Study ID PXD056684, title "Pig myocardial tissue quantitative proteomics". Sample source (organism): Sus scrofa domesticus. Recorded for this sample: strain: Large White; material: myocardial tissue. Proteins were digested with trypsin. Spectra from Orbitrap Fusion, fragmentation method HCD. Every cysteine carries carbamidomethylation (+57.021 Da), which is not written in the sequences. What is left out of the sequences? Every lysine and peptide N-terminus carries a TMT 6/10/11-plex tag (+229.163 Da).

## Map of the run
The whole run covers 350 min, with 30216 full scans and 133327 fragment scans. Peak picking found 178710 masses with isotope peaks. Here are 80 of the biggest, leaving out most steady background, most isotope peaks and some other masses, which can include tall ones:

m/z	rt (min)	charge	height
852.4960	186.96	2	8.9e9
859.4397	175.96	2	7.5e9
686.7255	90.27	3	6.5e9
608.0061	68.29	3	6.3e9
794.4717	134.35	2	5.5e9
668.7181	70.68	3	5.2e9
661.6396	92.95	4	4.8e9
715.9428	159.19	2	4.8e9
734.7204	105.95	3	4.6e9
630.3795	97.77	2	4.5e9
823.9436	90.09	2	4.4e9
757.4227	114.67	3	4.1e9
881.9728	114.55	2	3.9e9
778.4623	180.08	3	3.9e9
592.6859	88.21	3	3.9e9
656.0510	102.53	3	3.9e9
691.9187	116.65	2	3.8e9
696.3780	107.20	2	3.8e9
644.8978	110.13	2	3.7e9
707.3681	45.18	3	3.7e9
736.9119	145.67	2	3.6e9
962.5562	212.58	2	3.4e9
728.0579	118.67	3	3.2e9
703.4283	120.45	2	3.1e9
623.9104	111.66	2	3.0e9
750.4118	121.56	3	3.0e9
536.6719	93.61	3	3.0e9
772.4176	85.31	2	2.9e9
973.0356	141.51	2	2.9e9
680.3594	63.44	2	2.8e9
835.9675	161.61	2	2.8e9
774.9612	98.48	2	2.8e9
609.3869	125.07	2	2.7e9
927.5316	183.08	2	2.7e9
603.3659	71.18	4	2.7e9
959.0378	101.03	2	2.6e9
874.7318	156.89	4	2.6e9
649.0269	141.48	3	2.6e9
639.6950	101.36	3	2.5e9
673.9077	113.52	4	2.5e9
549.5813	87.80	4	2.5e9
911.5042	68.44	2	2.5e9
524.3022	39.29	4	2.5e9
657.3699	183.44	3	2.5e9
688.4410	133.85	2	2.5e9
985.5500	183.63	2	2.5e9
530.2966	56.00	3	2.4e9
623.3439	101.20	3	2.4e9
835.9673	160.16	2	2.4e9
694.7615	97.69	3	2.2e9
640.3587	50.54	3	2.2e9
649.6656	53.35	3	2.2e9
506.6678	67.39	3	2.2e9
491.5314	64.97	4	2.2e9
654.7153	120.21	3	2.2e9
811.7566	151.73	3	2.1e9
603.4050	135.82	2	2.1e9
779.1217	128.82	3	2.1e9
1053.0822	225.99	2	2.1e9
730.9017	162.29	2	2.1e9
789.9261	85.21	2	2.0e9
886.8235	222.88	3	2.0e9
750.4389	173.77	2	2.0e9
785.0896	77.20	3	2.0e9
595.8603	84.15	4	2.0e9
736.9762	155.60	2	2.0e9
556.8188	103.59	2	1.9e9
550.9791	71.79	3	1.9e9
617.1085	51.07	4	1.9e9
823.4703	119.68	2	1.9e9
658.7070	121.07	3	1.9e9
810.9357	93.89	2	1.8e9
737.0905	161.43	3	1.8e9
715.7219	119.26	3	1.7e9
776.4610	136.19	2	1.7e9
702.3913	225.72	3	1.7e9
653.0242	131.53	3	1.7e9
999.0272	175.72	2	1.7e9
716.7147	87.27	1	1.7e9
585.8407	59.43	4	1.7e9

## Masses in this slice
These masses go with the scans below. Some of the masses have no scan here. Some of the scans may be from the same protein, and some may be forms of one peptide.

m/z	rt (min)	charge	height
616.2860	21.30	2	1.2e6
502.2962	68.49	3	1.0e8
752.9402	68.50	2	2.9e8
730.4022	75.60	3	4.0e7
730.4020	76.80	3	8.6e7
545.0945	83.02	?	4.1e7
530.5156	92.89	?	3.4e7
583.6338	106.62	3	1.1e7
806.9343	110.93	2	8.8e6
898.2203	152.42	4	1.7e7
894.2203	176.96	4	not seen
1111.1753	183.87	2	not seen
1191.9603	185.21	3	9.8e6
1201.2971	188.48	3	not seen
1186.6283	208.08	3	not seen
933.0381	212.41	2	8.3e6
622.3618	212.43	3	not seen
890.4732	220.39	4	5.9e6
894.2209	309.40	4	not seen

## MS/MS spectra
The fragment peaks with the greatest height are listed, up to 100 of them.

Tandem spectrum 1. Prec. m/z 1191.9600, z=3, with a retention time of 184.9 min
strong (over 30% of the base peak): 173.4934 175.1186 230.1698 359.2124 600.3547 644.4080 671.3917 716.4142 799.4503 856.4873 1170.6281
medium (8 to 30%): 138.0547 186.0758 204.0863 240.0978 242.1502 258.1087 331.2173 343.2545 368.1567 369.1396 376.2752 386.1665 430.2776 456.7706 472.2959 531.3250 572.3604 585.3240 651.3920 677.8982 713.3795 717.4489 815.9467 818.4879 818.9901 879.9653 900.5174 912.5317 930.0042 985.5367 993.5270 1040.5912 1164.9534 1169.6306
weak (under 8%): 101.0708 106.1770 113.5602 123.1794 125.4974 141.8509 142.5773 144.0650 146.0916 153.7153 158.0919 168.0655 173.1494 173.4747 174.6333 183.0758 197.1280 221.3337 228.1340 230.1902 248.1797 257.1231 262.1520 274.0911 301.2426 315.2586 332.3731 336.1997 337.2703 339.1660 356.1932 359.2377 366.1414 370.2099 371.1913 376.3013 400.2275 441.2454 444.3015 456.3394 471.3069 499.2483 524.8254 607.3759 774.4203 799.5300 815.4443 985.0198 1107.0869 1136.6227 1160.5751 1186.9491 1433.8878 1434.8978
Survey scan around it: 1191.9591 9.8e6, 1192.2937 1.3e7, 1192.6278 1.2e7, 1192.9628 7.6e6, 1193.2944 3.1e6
Peptide: ELQAQLQEQQVQVEM(ox)DMSKPDLTAALR
Certainty: 75%
Runners-up: ELQAQLQEQQVQVEMDM(ox)SKPDLTAALR (confidence 20%)
The fragments leave the site open.
Source protein: Desmin (DES, P02540)
Interpreted peaks for the leading candidate: imm. Q 101.0708; y1-NH3+ 158.0919; y1+ 175.1186; whole tag 230.1698; a1+ 331.2173; QQV internal 356.1932; b1+ 359.2124; y3+ 359.2377; QEQ-H2O internal 368.1567; QLQ internal 370.2099; LQE internal 371.1913; QEQ internal 386.1665; y4+ 430.2776; LQAQ internal 441.2454; a2+ 444.3015; b2+ 472.2959; QLQE internal 499.2483; y5+ 531.3250; a3+ 572.3604; b3+ 600.3547; y9++ 607.3759; y6+ 644.4080; b4+ 671.3917; y11++ 716.4142; b5+ 799.4503; y8+ 856.4873; b6+ 912.5317; b7+ 1040.5912; b8+ 1169.6306; precursor-CH4SO+++ 1170.6281

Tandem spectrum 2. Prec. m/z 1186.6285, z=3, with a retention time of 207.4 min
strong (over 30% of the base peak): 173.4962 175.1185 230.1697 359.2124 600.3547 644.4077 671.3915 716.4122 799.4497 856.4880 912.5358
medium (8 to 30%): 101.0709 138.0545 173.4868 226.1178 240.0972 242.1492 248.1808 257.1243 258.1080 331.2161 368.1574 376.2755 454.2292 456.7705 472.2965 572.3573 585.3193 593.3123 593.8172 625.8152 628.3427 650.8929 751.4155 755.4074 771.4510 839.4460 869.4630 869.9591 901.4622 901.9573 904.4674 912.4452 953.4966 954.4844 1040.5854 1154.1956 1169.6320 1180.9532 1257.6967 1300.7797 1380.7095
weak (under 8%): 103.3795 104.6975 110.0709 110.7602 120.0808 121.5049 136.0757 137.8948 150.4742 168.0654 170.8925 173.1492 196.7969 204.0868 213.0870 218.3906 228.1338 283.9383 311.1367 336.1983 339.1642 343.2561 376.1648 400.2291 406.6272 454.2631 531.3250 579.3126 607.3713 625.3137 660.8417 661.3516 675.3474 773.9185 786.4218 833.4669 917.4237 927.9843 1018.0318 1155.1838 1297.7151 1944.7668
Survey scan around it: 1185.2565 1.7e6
Peptide: ELQAQLQEQQVQVEMDMSKPDLTAALR
Certainty: 99%
Source protein: Desmin (DES, P02540)
Interpreted peaks: imm. Q 101.0709; y1+ 175.1185; PD internal 213.0870; QV internal 228.1338; whole tag 230.1697; QE-H2O internal 240.0972; LQ internal 242.1492; QQ internal 257.1243; QE internal 258.1080; a1+ 331.2161; b1+ 359.2124; b2+ 472.2965; y5+ 531.3250; a3+ 572.3573; b3+ 600.3547; y9++ 607.3713; y6+ 644.4077; y10++ 650.8929; b4+ 671.3915; y11++ 716.4122; a5+ 771.4510; y12++ 773.9185; b5+ 799.4497; y13++ 839.4460; y8+ 856.4880; b6+ 912.5358; y15++ 953.4966; b7+ 1040.5854; b8+ 1169.6320; precursor-NH3+++ 1180.9532; y10+ 1300.7797

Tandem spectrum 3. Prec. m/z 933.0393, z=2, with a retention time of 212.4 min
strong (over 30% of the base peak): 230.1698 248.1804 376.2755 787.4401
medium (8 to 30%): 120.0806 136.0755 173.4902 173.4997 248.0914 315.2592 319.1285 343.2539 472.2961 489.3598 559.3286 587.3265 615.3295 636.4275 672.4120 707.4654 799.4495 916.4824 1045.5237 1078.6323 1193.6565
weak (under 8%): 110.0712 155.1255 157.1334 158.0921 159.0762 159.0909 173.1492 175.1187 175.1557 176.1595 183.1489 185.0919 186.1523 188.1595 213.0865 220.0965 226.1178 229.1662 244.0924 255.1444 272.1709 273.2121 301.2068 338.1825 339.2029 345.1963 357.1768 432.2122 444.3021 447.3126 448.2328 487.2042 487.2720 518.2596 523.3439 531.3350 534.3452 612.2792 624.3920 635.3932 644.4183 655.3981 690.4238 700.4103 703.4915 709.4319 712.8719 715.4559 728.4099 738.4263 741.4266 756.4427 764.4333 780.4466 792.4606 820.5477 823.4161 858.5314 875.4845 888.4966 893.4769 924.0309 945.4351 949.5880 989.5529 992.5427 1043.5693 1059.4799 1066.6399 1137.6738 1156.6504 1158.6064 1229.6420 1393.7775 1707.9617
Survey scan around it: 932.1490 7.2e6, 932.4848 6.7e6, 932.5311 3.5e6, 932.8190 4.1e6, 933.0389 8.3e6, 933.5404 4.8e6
Peptide: IESLN(deam)EEIAFLK
Certainty: 90%
Runners-up: IESLN(deam)EELAFLK (confidence 10%)
Mass alone cannot separate the I and L versions.
Source protein: Desmin (DES, P02540)
Interpreted peaks for the leading candidate: imm. F 120.0806; whole tag 230.1698; a1+ 315.2592; b1+ 343.2539; y1+ 376.2755; a2+ 444.3021; b2+ 472.2961; LN(deam)EE internal 487.2042; y2+ 489.3598; a3+ 531.3350; b3+ 559.3286; y3+ 636.4275; a4+ 644.4183; b4+ 672.4120; y4+ 707.4654; b5+ 787.4401; y5+ 820.5477; b6+ 916.4824; precursor-H2O++ 924.0309; y6+ 949.5880; b7+ 1045.5237; y7+ 1078.6323; b8+ 1158.6064; y8+ 1193.6565; b9+ 1229.6420; y10+ 1393.7775

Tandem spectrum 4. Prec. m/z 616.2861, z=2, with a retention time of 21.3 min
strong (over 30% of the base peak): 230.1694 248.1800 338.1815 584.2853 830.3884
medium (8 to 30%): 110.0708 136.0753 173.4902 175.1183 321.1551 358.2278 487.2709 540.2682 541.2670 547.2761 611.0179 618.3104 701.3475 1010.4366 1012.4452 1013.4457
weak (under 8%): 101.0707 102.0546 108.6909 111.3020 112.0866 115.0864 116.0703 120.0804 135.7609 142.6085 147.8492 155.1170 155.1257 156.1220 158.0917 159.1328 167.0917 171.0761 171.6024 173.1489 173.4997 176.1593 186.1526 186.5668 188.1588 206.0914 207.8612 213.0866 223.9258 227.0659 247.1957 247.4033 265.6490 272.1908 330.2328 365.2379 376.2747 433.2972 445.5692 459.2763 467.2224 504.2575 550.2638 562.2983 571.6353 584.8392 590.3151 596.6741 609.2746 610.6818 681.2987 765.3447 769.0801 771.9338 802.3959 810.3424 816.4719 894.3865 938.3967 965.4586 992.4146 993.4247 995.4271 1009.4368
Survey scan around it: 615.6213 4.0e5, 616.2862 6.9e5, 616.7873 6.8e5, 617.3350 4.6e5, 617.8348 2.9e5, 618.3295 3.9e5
Peptide: QEMM(ox)EYR
Certainty: 90%
Runners-up: QEM(ox)MEYR (confidence 5%)
The fragments leave the site open.
Source protein: Desmin (DES, P02540)
Interpreted peaks for the leading candidate: imm. Q 101.0707; imm. E 102.0546; imm. R-NH3 112.0866; imm. Y 136.0753; y1-NH3+ 158.0917; y1+ 175.1183; whole tag 230.1694; y2-NH3+ 321.1551; a1+ 330.2328; y2+ 338.1815; b1+ 358.2278; a2+ 459.2763; y3+ 467.2224; b2+ 487.2709; y4-CH4SO+ 550.2638; precursor-CH4SO++ 584.2853; a3+ 590.3151; b3+ 618.3104; y5-CH4SO+ 681.2987; b4-CH4SO+ 701.3475; b4+ 765.3447; y6-CH4SO+ 810.3424; b5-CH4SO+ 830.3884; b5+ 894.3865

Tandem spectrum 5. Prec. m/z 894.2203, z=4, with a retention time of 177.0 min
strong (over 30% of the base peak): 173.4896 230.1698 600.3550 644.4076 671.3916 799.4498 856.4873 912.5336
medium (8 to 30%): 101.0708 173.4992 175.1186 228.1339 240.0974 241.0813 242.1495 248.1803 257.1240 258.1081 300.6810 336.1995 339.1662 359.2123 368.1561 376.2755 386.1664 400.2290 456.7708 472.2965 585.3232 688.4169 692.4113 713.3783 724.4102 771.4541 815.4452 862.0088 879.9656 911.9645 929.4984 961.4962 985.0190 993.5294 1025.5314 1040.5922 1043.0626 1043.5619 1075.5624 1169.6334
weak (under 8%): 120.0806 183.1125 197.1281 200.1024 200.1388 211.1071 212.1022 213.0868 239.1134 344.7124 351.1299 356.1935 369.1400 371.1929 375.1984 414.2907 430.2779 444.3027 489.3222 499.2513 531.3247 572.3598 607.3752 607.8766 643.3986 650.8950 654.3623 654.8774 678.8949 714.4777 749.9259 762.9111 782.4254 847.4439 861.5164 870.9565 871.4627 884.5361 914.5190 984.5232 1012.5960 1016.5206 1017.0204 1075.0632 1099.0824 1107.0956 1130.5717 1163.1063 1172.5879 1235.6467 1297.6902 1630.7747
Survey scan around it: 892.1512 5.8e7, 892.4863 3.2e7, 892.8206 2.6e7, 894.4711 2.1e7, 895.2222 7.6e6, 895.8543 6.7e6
Compared with scan 2, the neutral mass is about 15.99 Da heavier. Shared peaks include that scan's b7+, b8+, y1+, y5+, y6+, y8+, y9++ and y10++. Shifted by that mass, divided by the ion's charge: scan 2's y11++ to 724.4102, y13++ to 847.4439, y15++ to 961.4962.
Peptide: ELQAQLQEQQVQVEMDM(ox)SKPDLTAALR
Certainty: 95%
Runners-up: ELQAQLQEQQVQVEM(ox)DMSKPDLTAALR (confidence 5%)
The fragments leave the site open.
Source protein: Desmin (DES, P02540)
Interpreted peaks for the leading candidate: imm. Q 101.0708; y1+ 175.1186; QA internal 200.1024; QV-CO internal 200.1388; PD internal 213.0868; QV internal 228.1339; whole tag 230.1698; QE-H2O internal 240.0974; LQ internal 242.1495; QQ internal 257.1240; QE internal 258.1081; QQV internal 356.1935; b1+ 359.2123; QEQ-H2O internal 368.1561; LQE internal 371.1929; QEQ internal 386.1664; y4+ 430.2779; a2+ 444.3027; b2+ 472.2965; QLQE internal 499.2513; y5+ 531.3247; a3+ 572.3598; b3+ 600.3550; y9++ 607.3752; y9++ 13C 607.8766; a4+ 643.3986; y6+ 644.4076; y10++ 650.8950; b4-NH3+ 654.3623; b4+ 671.3916; y11-CH4SO++ 692.4113; y11++ 724.4102; a5+ 771.4541; b5-NH3+ 782.4254; b5+ 799.4498; y13-CH4SO++ 815.4452; y13++ 847.4439; y8+ 856.4873; y14-CH4SO++ 879.9656; a6+ 884.5361; y14++ 911.9645; b6+ 912.5336; y15-CH4SO++ 929.4984; y15++ 961.4962; y16-CH4SO++ 993.5294; a7+ 1012.5960; y16-H2O++ 1016.5206; y16-NH3++ 1017.0204; y16++ 1025.5314; b7+ 1040.5922; y17-CH4SO++ 1043.0626; y17-CH4SO++ 13C 1043.5619; y17++ 1075.0632; y17++ 13C 1075.5624; y18-NH3++ 1130.5717; b8+ 1169.6334; b9+ 1297.6902

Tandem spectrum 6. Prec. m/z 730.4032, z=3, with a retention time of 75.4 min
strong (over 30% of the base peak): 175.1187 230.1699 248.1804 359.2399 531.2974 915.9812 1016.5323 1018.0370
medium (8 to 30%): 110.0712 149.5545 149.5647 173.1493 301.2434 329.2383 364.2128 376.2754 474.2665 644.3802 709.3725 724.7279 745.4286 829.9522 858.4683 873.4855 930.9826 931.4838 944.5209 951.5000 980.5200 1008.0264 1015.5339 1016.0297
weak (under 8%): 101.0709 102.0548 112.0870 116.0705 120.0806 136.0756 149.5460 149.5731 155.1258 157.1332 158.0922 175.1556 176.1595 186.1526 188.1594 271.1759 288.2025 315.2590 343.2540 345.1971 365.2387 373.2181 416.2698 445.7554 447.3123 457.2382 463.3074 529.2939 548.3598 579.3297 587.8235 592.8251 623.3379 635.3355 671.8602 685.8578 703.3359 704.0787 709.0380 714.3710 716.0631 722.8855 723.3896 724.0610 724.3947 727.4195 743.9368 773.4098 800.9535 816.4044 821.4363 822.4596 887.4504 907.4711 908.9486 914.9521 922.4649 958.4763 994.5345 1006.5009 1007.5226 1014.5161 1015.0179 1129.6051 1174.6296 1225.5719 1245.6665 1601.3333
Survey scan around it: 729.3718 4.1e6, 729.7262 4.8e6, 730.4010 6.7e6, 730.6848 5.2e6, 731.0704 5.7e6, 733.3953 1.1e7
Peptide: VSDLTQAANKNN(deam)DALR
Certainty: 98%
Source protein: Desmin (DES, P02540)
Interpreted peaks: imm. Q 101.0709; imm. R-NH3 112.0870; y1-NH3+ 158.0922; y1+ 175.1187; whole tag 230.1699; y2-NH3+ 271.1759; y2+ 288.2025; a1+ 301.2434; b1+ 329.2383; y3+ 359.2399; b2+ 416.2698; y4-NH3+ 457.2382; y4+ 474.2665; b3+ 531.2974; y8++ 587.8235; y9++ 623.3379; b4+ 644.3802; y6+ 703.3359; y11-NH3++ 714.3710; y11++ 722.8855; y11++ 13C 723.3896; precursor-H2O+++ 724.3947; precursor-NH3+++ 724.7279; b5-H2O+ 727.4195; b10++ 743.9368; b5+ 745.4286; y12++ 773.4098; b11++ 800.9535; y13-NH3++ 821.4363; y13++ 829.9522; b12++ 858.4683; b6+ 873.4855; b13-NH3++ 907.4711; b13++ 915.9812; y15-NH3++ 922.4649; y15++ 930.9826; y15++ 13C 931.4838; b7+ 944.5209; b14++ 951.5000; b9+ 1129.6051; y8+ 1174.6296; y9+ 1245.6665

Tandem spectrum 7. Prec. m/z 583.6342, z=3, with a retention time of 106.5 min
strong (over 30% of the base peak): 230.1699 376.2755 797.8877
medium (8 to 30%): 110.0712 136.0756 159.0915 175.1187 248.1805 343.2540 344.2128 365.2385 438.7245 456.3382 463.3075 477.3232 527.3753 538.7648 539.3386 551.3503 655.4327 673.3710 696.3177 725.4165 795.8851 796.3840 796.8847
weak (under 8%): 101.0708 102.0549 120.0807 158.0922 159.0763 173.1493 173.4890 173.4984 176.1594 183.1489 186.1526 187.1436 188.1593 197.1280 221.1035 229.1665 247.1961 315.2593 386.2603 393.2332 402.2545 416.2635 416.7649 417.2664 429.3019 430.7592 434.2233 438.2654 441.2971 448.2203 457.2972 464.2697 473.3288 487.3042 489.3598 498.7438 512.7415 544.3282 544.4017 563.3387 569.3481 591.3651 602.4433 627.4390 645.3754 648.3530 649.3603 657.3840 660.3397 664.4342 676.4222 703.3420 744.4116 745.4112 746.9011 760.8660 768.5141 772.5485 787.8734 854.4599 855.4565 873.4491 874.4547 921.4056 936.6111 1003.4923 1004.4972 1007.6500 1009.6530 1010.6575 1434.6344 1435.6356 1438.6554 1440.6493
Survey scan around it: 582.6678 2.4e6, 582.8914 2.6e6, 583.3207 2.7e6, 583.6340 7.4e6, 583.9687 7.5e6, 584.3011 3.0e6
Peptide: NISEAEEWYK with a sodium ion in place of a proton (+21.982 Da); the site is not settled
Certainty: 90%
Source protein: Desmin (DES, P02540)
Interpreted peaks: imm. E 102.0549; imm. Y 136.0756; imm. W 159.0915; whole tag 230.1699; b1+ 344.2128; y1+ 376.2755; a2+ 429.3019; y4++ 438.7245; b2+ 457.2972; y6++ 538.7648; y2+ 539.3386; b3+ 544.3282; a4+ 645.3754; b4+ 673.3710; y9++ 703.3420; y3+ 725.4165; b5+ 744.4116; b6+ 873.4491

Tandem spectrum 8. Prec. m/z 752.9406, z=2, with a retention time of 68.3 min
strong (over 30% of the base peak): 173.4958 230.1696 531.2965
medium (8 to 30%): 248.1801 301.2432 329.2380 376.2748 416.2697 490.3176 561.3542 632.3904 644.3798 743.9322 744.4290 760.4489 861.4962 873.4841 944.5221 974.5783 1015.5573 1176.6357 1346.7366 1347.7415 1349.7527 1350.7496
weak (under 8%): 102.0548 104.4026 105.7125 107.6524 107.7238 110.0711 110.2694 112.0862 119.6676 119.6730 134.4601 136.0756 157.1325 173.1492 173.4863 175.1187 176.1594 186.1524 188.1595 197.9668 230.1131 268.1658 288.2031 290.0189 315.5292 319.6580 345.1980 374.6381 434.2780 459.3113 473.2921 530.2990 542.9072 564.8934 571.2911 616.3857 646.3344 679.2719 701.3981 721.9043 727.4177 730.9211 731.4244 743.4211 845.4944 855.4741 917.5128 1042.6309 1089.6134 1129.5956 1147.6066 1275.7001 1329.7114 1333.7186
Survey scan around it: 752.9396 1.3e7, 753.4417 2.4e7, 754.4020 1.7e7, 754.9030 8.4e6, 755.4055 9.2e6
Relative to scan 6, this peptide measures about 684.32 Da lighter. The peaks in common include that scan's b1+, b2+, b3+, b4+, b6+, b7+ and b9+. Shifted by that mass: scan 6's y8+ to 490.3176 (y2+ here), y9+ to 561.3542 (y3+ here).
Peptide: VSDLTQAANK
Certainty: 99%
Source protein: Desmin (DES, P02540)
Interpreted peaks: TQ internal 230.1131; whole tag 230.1696; a1+ 301.2432; b1+ 329.2380; y1+ 376.2748; b2+ 416.2697; y2-NH3+ 473.2921; y2+ 490.3176; b3+ 531.2965; y3+ 561.3542; a4+ 616.3857; y4+ 632.3904; b4+ 644.3798; b5-H2O+ 727.4177; y5-NH3+ 743.4211; precursor-H2O++ 743.9322; precursor-NH3++ 744.4290; y5+ 760.4489; a6+ 845.4944; b6-H2O+ 855.4741; y6+ 861.4962; b6+ 873.4841; b7+ 944.5221; y7+ 974.5783; b8+ 1015.5573; y8+ 1089.6134; b9+ 1129.5956; y9+ 1176.6357

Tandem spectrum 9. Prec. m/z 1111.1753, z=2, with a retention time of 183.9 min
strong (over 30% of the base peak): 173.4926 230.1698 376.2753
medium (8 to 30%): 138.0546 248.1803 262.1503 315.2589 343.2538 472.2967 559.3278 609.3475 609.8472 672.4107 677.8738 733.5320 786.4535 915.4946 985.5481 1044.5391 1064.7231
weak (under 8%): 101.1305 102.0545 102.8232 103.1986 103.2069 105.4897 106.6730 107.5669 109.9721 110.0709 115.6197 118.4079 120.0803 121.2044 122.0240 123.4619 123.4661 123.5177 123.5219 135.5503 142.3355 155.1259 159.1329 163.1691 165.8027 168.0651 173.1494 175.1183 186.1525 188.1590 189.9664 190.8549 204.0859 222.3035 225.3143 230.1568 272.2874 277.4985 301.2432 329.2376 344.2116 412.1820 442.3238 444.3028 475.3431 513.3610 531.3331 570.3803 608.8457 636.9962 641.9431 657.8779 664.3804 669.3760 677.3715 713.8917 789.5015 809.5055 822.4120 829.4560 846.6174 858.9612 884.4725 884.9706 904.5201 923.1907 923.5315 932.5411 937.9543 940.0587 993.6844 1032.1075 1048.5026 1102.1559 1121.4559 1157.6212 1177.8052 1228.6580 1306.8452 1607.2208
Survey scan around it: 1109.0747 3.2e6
Compared with scan 3, the neutral mass is about 356.27 Da heavier. Recurring here: that scan's b1+, b2+, b3+, b4+ and y1+.
Peptide: IESLNEEIAFLKK
Certainty: 65%
Runners-up: IESLNEELAFLKK (confidence 30%)
Mass alone cannot separate the I and L versions.
Source protein: Desmin (DES, P02540)
Interpreted peaks for the leading candidate: imm. E 102.0545; imm. F 120.0803; whole tag 230.1698; a1+ 315.2589; b1+ 343.2538; y1+ 376.2753; a2+ 444.3028; b2+ 472.2967; a3+ 531.3331; b3+ 559.3278; b4+ 672.4107; y2+ 733.5320; b5+ 786.4535; y3+ 846.6174; b6+ 915.4946; b12++ 923.5315; y4+ 993.6844; b7+ 1044.5391; y5+ 1064.7231; precursor-H2O++ 1102.1559; b8+ 1157.6212; y6+ 1177.8052; b9+ 1228.6580; y7+ 1306.8452

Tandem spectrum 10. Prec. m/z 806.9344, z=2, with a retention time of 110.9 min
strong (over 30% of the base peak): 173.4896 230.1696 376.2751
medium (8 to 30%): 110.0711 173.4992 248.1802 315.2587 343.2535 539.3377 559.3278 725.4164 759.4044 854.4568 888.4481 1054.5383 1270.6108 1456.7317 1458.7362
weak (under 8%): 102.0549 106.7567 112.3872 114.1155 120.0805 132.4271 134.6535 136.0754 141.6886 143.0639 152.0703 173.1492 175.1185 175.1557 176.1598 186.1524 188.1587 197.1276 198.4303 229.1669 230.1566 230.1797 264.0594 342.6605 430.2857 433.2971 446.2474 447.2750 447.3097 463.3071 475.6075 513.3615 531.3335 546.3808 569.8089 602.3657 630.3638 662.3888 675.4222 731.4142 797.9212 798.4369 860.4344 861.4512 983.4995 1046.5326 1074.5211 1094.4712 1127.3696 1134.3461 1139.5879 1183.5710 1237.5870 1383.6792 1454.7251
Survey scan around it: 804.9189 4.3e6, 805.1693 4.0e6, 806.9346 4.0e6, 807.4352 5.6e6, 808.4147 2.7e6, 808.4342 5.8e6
Against scan 7, the neutral mass is about 136.03 Da lighter. Recurring here: scan 7's y1+, y2+ and y3+.
Peptide: ISEAEEWYK
Certainty: 99%
Source protein: Desmin (DES, P02540)
Interpreted peaks: imm. E 102.0549; imm. Y 136.0754; whole tag 230.1696; a1+ 315.2587; b1+ 343.2535; y1+ 376.2751; b2+ 430.2857; a3+ 531.3335; y2+ 539.3377; b3+ 559.3278; a4+ 602.3657; b4+ 630.3638; y3+ 725.4164; a5+ 731.4142; b5+ 759.4044; precursor-H2O++ 797.9212; y4+ 854.4568; b6+ 888.4481; y5+ 983.4995; a7+ 1046.5326; y6+ 1054.5383; b7+ 1074.5211; y7+ 1183.5710; b8+ 1237.5870; y8+ 1270.6108

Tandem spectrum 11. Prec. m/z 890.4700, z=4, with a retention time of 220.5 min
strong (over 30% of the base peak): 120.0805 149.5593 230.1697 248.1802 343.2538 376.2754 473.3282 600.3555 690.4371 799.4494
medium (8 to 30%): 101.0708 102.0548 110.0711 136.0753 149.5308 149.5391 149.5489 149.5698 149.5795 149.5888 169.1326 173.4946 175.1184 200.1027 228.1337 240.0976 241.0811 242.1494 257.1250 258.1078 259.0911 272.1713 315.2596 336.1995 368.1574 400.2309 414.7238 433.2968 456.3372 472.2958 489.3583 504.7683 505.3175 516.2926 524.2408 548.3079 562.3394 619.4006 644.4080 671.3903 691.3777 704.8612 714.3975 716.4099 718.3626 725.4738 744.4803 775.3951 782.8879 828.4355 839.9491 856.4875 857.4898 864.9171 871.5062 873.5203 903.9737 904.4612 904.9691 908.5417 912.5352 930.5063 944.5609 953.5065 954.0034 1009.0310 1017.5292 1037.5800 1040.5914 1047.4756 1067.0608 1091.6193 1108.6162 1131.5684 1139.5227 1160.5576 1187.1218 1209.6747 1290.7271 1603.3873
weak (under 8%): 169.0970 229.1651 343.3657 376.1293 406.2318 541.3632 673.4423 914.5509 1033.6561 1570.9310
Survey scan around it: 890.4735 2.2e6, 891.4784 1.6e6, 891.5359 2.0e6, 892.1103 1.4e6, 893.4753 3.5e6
Peptide: ELQAQLQEQQ(deam)VQVEMDMSKPDLTAALR
Certainty: 25%
Runners-up: ELQAQLQEQ(deam)QVQVEMDMSKPDLTAALR (confidence 15%)
The fragments leave the site open.
Source protein: Desmin (DES, P02540), if the peptide is right
Interpreted peaks for the leading candidate: imm. Q 101.0708; imm. E 102.0548; y1+ 175.1184; whole tag 230.1697; b2+ 472.2958; b3+ 600.3555; y6+ 644.4080; b4+ 671.3903; y11++ 716.4099; b5+ 799.4494; y8+ 856.4875; y14++ 903.9737; b6+ 912.5352; y15++ 953.5065; y15++ 13C 954.0034; y16++ 1017.5292; b7+ 1040.5914; y17++ 1067.0608

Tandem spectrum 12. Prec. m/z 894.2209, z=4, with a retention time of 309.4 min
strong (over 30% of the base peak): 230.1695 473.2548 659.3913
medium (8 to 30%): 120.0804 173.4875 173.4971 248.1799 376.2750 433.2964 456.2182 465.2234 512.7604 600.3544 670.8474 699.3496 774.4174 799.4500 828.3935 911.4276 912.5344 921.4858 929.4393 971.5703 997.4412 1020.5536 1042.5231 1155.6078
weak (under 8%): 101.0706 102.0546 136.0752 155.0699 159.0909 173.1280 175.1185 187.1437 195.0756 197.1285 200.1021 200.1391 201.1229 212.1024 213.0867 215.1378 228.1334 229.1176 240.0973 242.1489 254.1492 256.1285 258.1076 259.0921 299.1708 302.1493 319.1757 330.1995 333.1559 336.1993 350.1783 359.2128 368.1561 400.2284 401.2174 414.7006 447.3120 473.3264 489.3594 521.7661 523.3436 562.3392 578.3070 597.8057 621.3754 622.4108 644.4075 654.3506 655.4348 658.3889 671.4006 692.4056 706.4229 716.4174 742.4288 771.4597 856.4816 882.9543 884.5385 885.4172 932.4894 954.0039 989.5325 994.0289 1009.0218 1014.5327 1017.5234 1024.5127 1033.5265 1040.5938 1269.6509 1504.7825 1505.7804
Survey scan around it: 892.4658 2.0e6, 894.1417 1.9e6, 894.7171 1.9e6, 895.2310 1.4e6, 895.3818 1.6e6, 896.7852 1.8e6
The same precursor as scan 5, but 132 min later. A modification may sit on another residue here, which would move the fragments between the two sites. Shared peaks include scan 5's b1+, b3+, b5+, b6+, b7+, y1+, y6+ and y8+.
Peptide: ELQAQLQEQQVQVEM(ox)DMSKPDLTAALR
Certainty: 75%
Runners-up: ELQAQLQEQQVQVEMDM(ox)SKPDLTAALR (confidence 15%)
The fragments leave the site open.
Source protein: Desmin (DES, P02540)
Interpreted peaks for the leading candidate: imm. Q 101.0706; imm. E 102.0546; y1+ 175.1185; whole tag 230.1695; b1+ 359.2128; b3+ 600.3544; y6+ 644.4075; y11++ 716.4174; a5+ 771.4597; b5+ 799.4500; y8+ 856.4816; a6+ 884.5385; b6+ 912.5344; b7+ 1040.5938

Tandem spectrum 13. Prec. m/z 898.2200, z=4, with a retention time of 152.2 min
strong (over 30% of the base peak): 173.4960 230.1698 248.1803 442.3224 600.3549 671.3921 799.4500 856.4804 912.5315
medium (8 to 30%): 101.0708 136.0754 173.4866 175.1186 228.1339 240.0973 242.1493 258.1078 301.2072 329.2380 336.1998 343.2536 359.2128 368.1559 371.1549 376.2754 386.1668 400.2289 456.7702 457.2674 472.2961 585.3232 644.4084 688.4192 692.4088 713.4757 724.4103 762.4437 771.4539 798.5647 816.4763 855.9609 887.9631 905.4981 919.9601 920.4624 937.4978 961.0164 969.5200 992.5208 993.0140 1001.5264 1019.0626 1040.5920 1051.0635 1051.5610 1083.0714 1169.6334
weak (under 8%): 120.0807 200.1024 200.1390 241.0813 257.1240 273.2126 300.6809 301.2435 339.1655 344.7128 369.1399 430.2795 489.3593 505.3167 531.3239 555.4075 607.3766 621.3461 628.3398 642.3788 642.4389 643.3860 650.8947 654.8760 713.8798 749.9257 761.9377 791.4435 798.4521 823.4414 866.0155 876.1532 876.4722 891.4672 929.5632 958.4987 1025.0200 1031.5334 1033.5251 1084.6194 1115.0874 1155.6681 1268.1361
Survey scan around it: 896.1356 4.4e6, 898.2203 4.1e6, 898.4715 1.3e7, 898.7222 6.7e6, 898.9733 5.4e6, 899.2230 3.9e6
Relative to scan 5, this peptide measures about 16.00 Da heavier. Recurring here: that scan's y1+, y4+, y5+, y6+, y8+, y9++, y10++ and y11++. Moved by the same mass, divided by the ion's charge: scan 5's y14++ to 919.9601, y16++ to 1033.5251.
Peptide: ELQAQLQEQQVQVEM(ox)DM(ox)SKPDLTAALR
Certainty: 99%
Source protein: Desmin (DES, P02540)
Interpreted peaks: imm. Q 101.0708; y1+ 175.1186; whole tag 230.1698; b1+ 359.2128; QEQ-H2O internal 368.1559; QEQ internal 386.1668; y4+ 430.2795; b2+ 472.2961; y5+ 531.3239; b3+ 600.3549; y9++ 607.3766; y10-NH3++ 642.3788; y6+ 644.4084; y10++ 650.8947; b4+ 671.3921; y11-CH4SO++ 692.4088; y11++ 724.4103; a5+ 771.4539; b5+ 799.4500; y8+ 856.4804; y14-CH4SO++ 887.9631; b6+ 912.5315; y14++ 919.9601; y14++ 13C 920.4624; y16-CH4SO++ 1001.5264; y16-NH3++ 1025.0200; y16++ 1033.5251; b7+ 1040.5920; b8+ 1169.6334

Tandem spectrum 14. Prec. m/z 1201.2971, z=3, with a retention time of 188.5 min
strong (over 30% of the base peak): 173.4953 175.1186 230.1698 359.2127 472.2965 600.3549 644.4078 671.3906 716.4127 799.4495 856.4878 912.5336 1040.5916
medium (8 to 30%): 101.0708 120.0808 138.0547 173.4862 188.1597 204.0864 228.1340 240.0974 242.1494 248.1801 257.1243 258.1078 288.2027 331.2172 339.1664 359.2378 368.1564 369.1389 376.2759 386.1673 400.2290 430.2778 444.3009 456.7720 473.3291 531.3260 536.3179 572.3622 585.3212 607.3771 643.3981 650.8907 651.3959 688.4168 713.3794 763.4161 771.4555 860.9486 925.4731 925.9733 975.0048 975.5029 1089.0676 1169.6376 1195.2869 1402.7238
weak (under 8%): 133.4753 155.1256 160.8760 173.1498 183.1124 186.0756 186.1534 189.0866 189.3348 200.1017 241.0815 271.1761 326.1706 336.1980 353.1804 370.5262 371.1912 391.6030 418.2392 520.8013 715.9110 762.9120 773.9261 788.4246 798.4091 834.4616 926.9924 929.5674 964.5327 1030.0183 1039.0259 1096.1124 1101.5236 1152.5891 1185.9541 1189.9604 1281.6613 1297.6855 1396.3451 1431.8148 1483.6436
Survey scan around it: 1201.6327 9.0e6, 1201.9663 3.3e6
Compared with scan 2, the neutral mass is about 44.01 Da heavier. Shared peaks include scan 2's y1+, y5+, y6+, y8+, y9++, y10++, y11++ and y12++. Moved by the same mass, divided by the ion's charge: scan 2's y15++ to 975.5029.
Peptide: ELQAQLQEQQVQVE(co2)MDMSKPDLTAALR
Certainty: 85%
Source protein: Desmin (DES, P02540)
Interpreted peaks: imm. Q 101.0708; y1+ 175.1186; QA internal 200.1017; QV internal 228.1340; whole tag 230.1698; QE-H2O internal 240.0974; LQ internal 242.1494; QQ internal 257.1243; QE internal 258.1078; y2-NH3+ 271.1761; y2+ 288.2027; PDL internal 326.1706; a1+ 331.2172; LQE-H2O internal 353.1804; b1+ 359.2127; y3+ 359.2378; QEQ-H2O internal 368.1564; LQE internal 371.1912; QEQ internal 386.1673; y4+ 430.2778; a2+ 444.3009; b2+ 472.2965; y5+ 531.3260; a3+ 572.3622; b3+ 600.3549; y9++ 607.3771; a4+ 643.3981; y6+ 644.4078; y10++ 650.8907; y10++ 13C 651.3959; b4+ 671.3906; y11++ 716.4127; a5+ 771.4555; y12++ 773.9261; b5+ 799.4495; y8+ 856.4878; b6+ 912.5336; y15++ 975.5029; b7+ 1040.5916; y17++ 1089.0676; b8+ 1169.6376; precursor-H2O+++ 1195.2869; b9+ 1297.6855; y11+ 1431.8148

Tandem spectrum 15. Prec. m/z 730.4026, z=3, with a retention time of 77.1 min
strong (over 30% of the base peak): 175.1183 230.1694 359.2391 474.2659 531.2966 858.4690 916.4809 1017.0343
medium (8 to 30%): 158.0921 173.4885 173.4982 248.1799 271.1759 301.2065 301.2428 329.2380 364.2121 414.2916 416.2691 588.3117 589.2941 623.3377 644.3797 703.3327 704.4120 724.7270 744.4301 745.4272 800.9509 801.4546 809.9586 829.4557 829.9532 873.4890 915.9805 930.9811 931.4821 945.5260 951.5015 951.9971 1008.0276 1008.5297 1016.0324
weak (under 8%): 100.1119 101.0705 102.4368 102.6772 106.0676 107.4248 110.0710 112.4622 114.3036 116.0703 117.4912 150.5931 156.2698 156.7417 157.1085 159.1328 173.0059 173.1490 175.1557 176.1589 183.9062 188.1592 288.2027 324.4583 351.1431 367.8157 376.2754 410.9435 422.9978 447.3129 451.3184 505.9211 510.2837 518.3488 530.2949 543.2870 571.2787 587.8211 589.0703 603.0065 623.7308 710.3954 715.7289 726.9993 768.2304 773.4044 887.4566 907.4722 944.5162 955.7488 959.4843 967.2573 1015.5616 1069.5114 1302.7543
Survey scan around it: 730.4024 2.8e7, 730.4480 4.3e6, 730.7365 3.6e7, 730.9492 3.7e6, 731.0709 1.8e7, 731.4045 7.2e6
The same precursor as scan 6, but 2 min later. Recurring here: scan 6's y3+, y4+, y6+, y8++, y9++, y12++, y13++ and y15++.
Peptide: VSDLTQAANKNN(deam)DALR
Certainty: 75%
Runners-up: VSDLTQAANKN(deam)NDALR (confidence 25%)
The fragments leave the site open.
Source protein: Desmin (DES, P02540)
Interpreted peaks for the leading candidate: imm. Q 101.0705; y1-H2O+ 157.1085; y1-NH3+ 158.0921; y1+ 175.1183; whole tag 230.1694; y2-NH3+ 271.1759; y2+ 288.2027; a1+ 301.2428; b1+ 329.2380; y3+ 359.2391; b2+ 416.2691; y4+ 474.2659; b3+ 531.2966; y5-H2O+ 571.2787; y8++ 587.8211; y5+ 589.2941; y9++ 623.3377; b4+ 644.3797; y6+ 703.3327; precursor-NH3+++ 724.7270; b5+ 745.4272; y12++ 773.4044; b11++ 800.9509; b11++ 13C 801.4546; y13++ 829.9532; b12++ 858.4690; b6+ 873.4890; y14++ 887.4566; b13-NH3++ 907.4722; b13++ 915.9805; b13++ 13C 916.4809; y15++ 930.9811; y15++ 13C 931.4821; b7+ 944.5162; b7+ 13C 945.5260; b14++ 951.5015; b14++ 13C 951.9971; b8+ 1015.5616

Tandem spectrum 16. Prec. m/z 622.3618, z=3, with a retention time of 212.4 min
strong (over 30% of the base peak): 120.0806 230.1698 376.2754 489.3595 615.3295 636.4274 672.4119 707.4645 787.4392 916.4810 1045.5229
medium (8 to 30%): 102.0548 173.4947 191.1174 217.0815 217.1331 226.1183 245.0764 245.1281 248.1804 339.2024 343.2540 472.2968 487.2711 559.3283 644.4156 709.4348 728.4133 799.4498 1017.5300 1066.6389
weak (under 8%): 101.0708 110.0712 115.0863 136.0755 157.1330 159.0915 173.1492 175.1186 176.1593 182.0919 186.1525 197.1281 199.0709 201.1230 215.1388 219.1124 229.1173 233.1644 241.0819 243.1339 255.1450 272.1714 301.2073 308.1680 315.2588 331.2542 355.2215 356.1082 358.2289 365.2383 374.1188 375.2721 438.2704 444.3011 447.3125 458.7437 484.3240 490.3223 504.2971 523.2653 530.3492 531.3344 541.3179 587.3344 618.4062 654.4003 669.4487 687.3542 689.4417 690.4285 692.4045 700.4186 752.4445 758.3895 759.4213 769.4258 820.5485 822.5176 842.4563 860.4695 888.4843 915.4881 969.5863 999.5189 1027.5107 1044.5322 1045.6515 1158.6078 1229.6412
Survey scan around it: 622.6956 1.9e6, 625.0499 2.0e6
Same neutral mass as scan 3, in a different charge state and at about the same time. The peaks in common include scan 3's b7+, b8+, b9+, y1+, y2+, y3+, y4+ and y5+.
Peptide: IESLN(deam)EEIAFLK
Certainty: 90%
Runners-up: IESLN(deam)EELAFLK (confidence 10%)
Mass alone cannot separate the I and L versions.
Source protein: Desmin (DES, P02540)
Interpreted peaks for the leading candidate: imm. E 102.0548; imm. F 120.0806; AF-CO internal 191.1174; ES-H2O internal 199.0709; SL internal 201.1230; EI-CO internal 215.1388; ES internal 217.0815; AF internal 219.1124; LN(deam) internal 229.1173; whole tag 230.1698; EI internal 243.1339; N(deam)E internal 245.0764; a1+ 315.2588; b1+ 343.2540; N(deam)EE-H2O internal 356.1082; N(deam)EE internal 374.1188; y1+ 376.2754; a2+ 444.3011; b2+ 472.2968; y2+ 489.3595; a3+ 531.3344; b3-H2O+ 541.3179; b3+ 559.3283; y3+ 636.4274; a4+ 644.4156; b4-H2O+ 654.4003; b4+ 672.4119; y4+ 707.4645; b5-H2O+ 769.4258; b5+ 787.4392; y5+ 820.5485; a6+ 888.4843; b6+ 916.4810; a7+ 1017.5300; b7-H2O+ 1027.5107; b7+ 1045.5229; b8+ 1158.6078; b9+ 1229.6412

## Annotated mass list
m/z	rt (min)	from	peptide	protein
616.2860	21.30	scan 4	QEMM(ox)EYR (site uncertain)	DES
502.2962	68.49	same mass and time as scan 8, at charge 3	VSDLTQAANK	DES
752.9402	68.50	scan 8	VSDLTQAANK	DES
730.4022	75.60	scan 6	VSDLTQAANKNN(deam)DALR	DES
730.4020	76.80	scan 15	VSDLTQAANKNN(deam)DALR (site uncertain)	DES
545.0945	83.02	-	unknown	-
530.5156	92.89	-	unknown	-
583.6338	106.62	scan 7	NISEAEEWYK plus a sodium ion in place of a proton (+21.982 Da), site not determined	DES
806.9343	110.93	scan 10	ISEAEEWYK	DES
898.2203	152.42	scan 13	ELQAQLQEQQVQVEM(ox)DM(ox)SKPDLTAALR	DES
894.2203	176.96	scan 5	ELQAQLQEQQVQVEMDM(ox)SKPDLTAALR (site uncertain)	DES
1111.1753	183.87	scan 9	IESLNEEIAFLKK (I or L uncertain)	DES
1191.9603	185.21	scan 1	ELQAQLQEQQVQVEM(ox)DMSKPDLTAALR (site uncertain)	DES
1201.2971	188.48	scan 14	ELQAQLQEQQVQVE(co2)MDMSKPDLTAALR	DES
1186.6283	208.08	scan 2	ELQAQLQEQQVQVEMDMSKPDLTAALR	DES
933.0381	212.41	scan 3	IESLN(deam)EEIAFLK	DES
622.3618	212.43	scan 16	IESLN(deam)EEIAFLK	DES
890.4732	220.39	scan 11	ELQAQLQEQQ(deam)VQVEMDMSKPDLTAALR (only a guess)	DES, if the peptide is right
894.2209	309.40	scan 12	ELQAQLQEQQVQVEM(ox)DMSKPDLTAALR (site uncertain)	DES

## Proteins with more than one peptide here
- Scans 1, 2, 3, 4, 5, 6, 7, 8, 9, 10, 12, 13, 14, 15 and 16: 8 peptides of Desmin (DES, P02540). These scans cover residues 230-242, 250-276, 289-298, 301-316 and 320-326 of its 471 residues. Scan 11 may belong here too.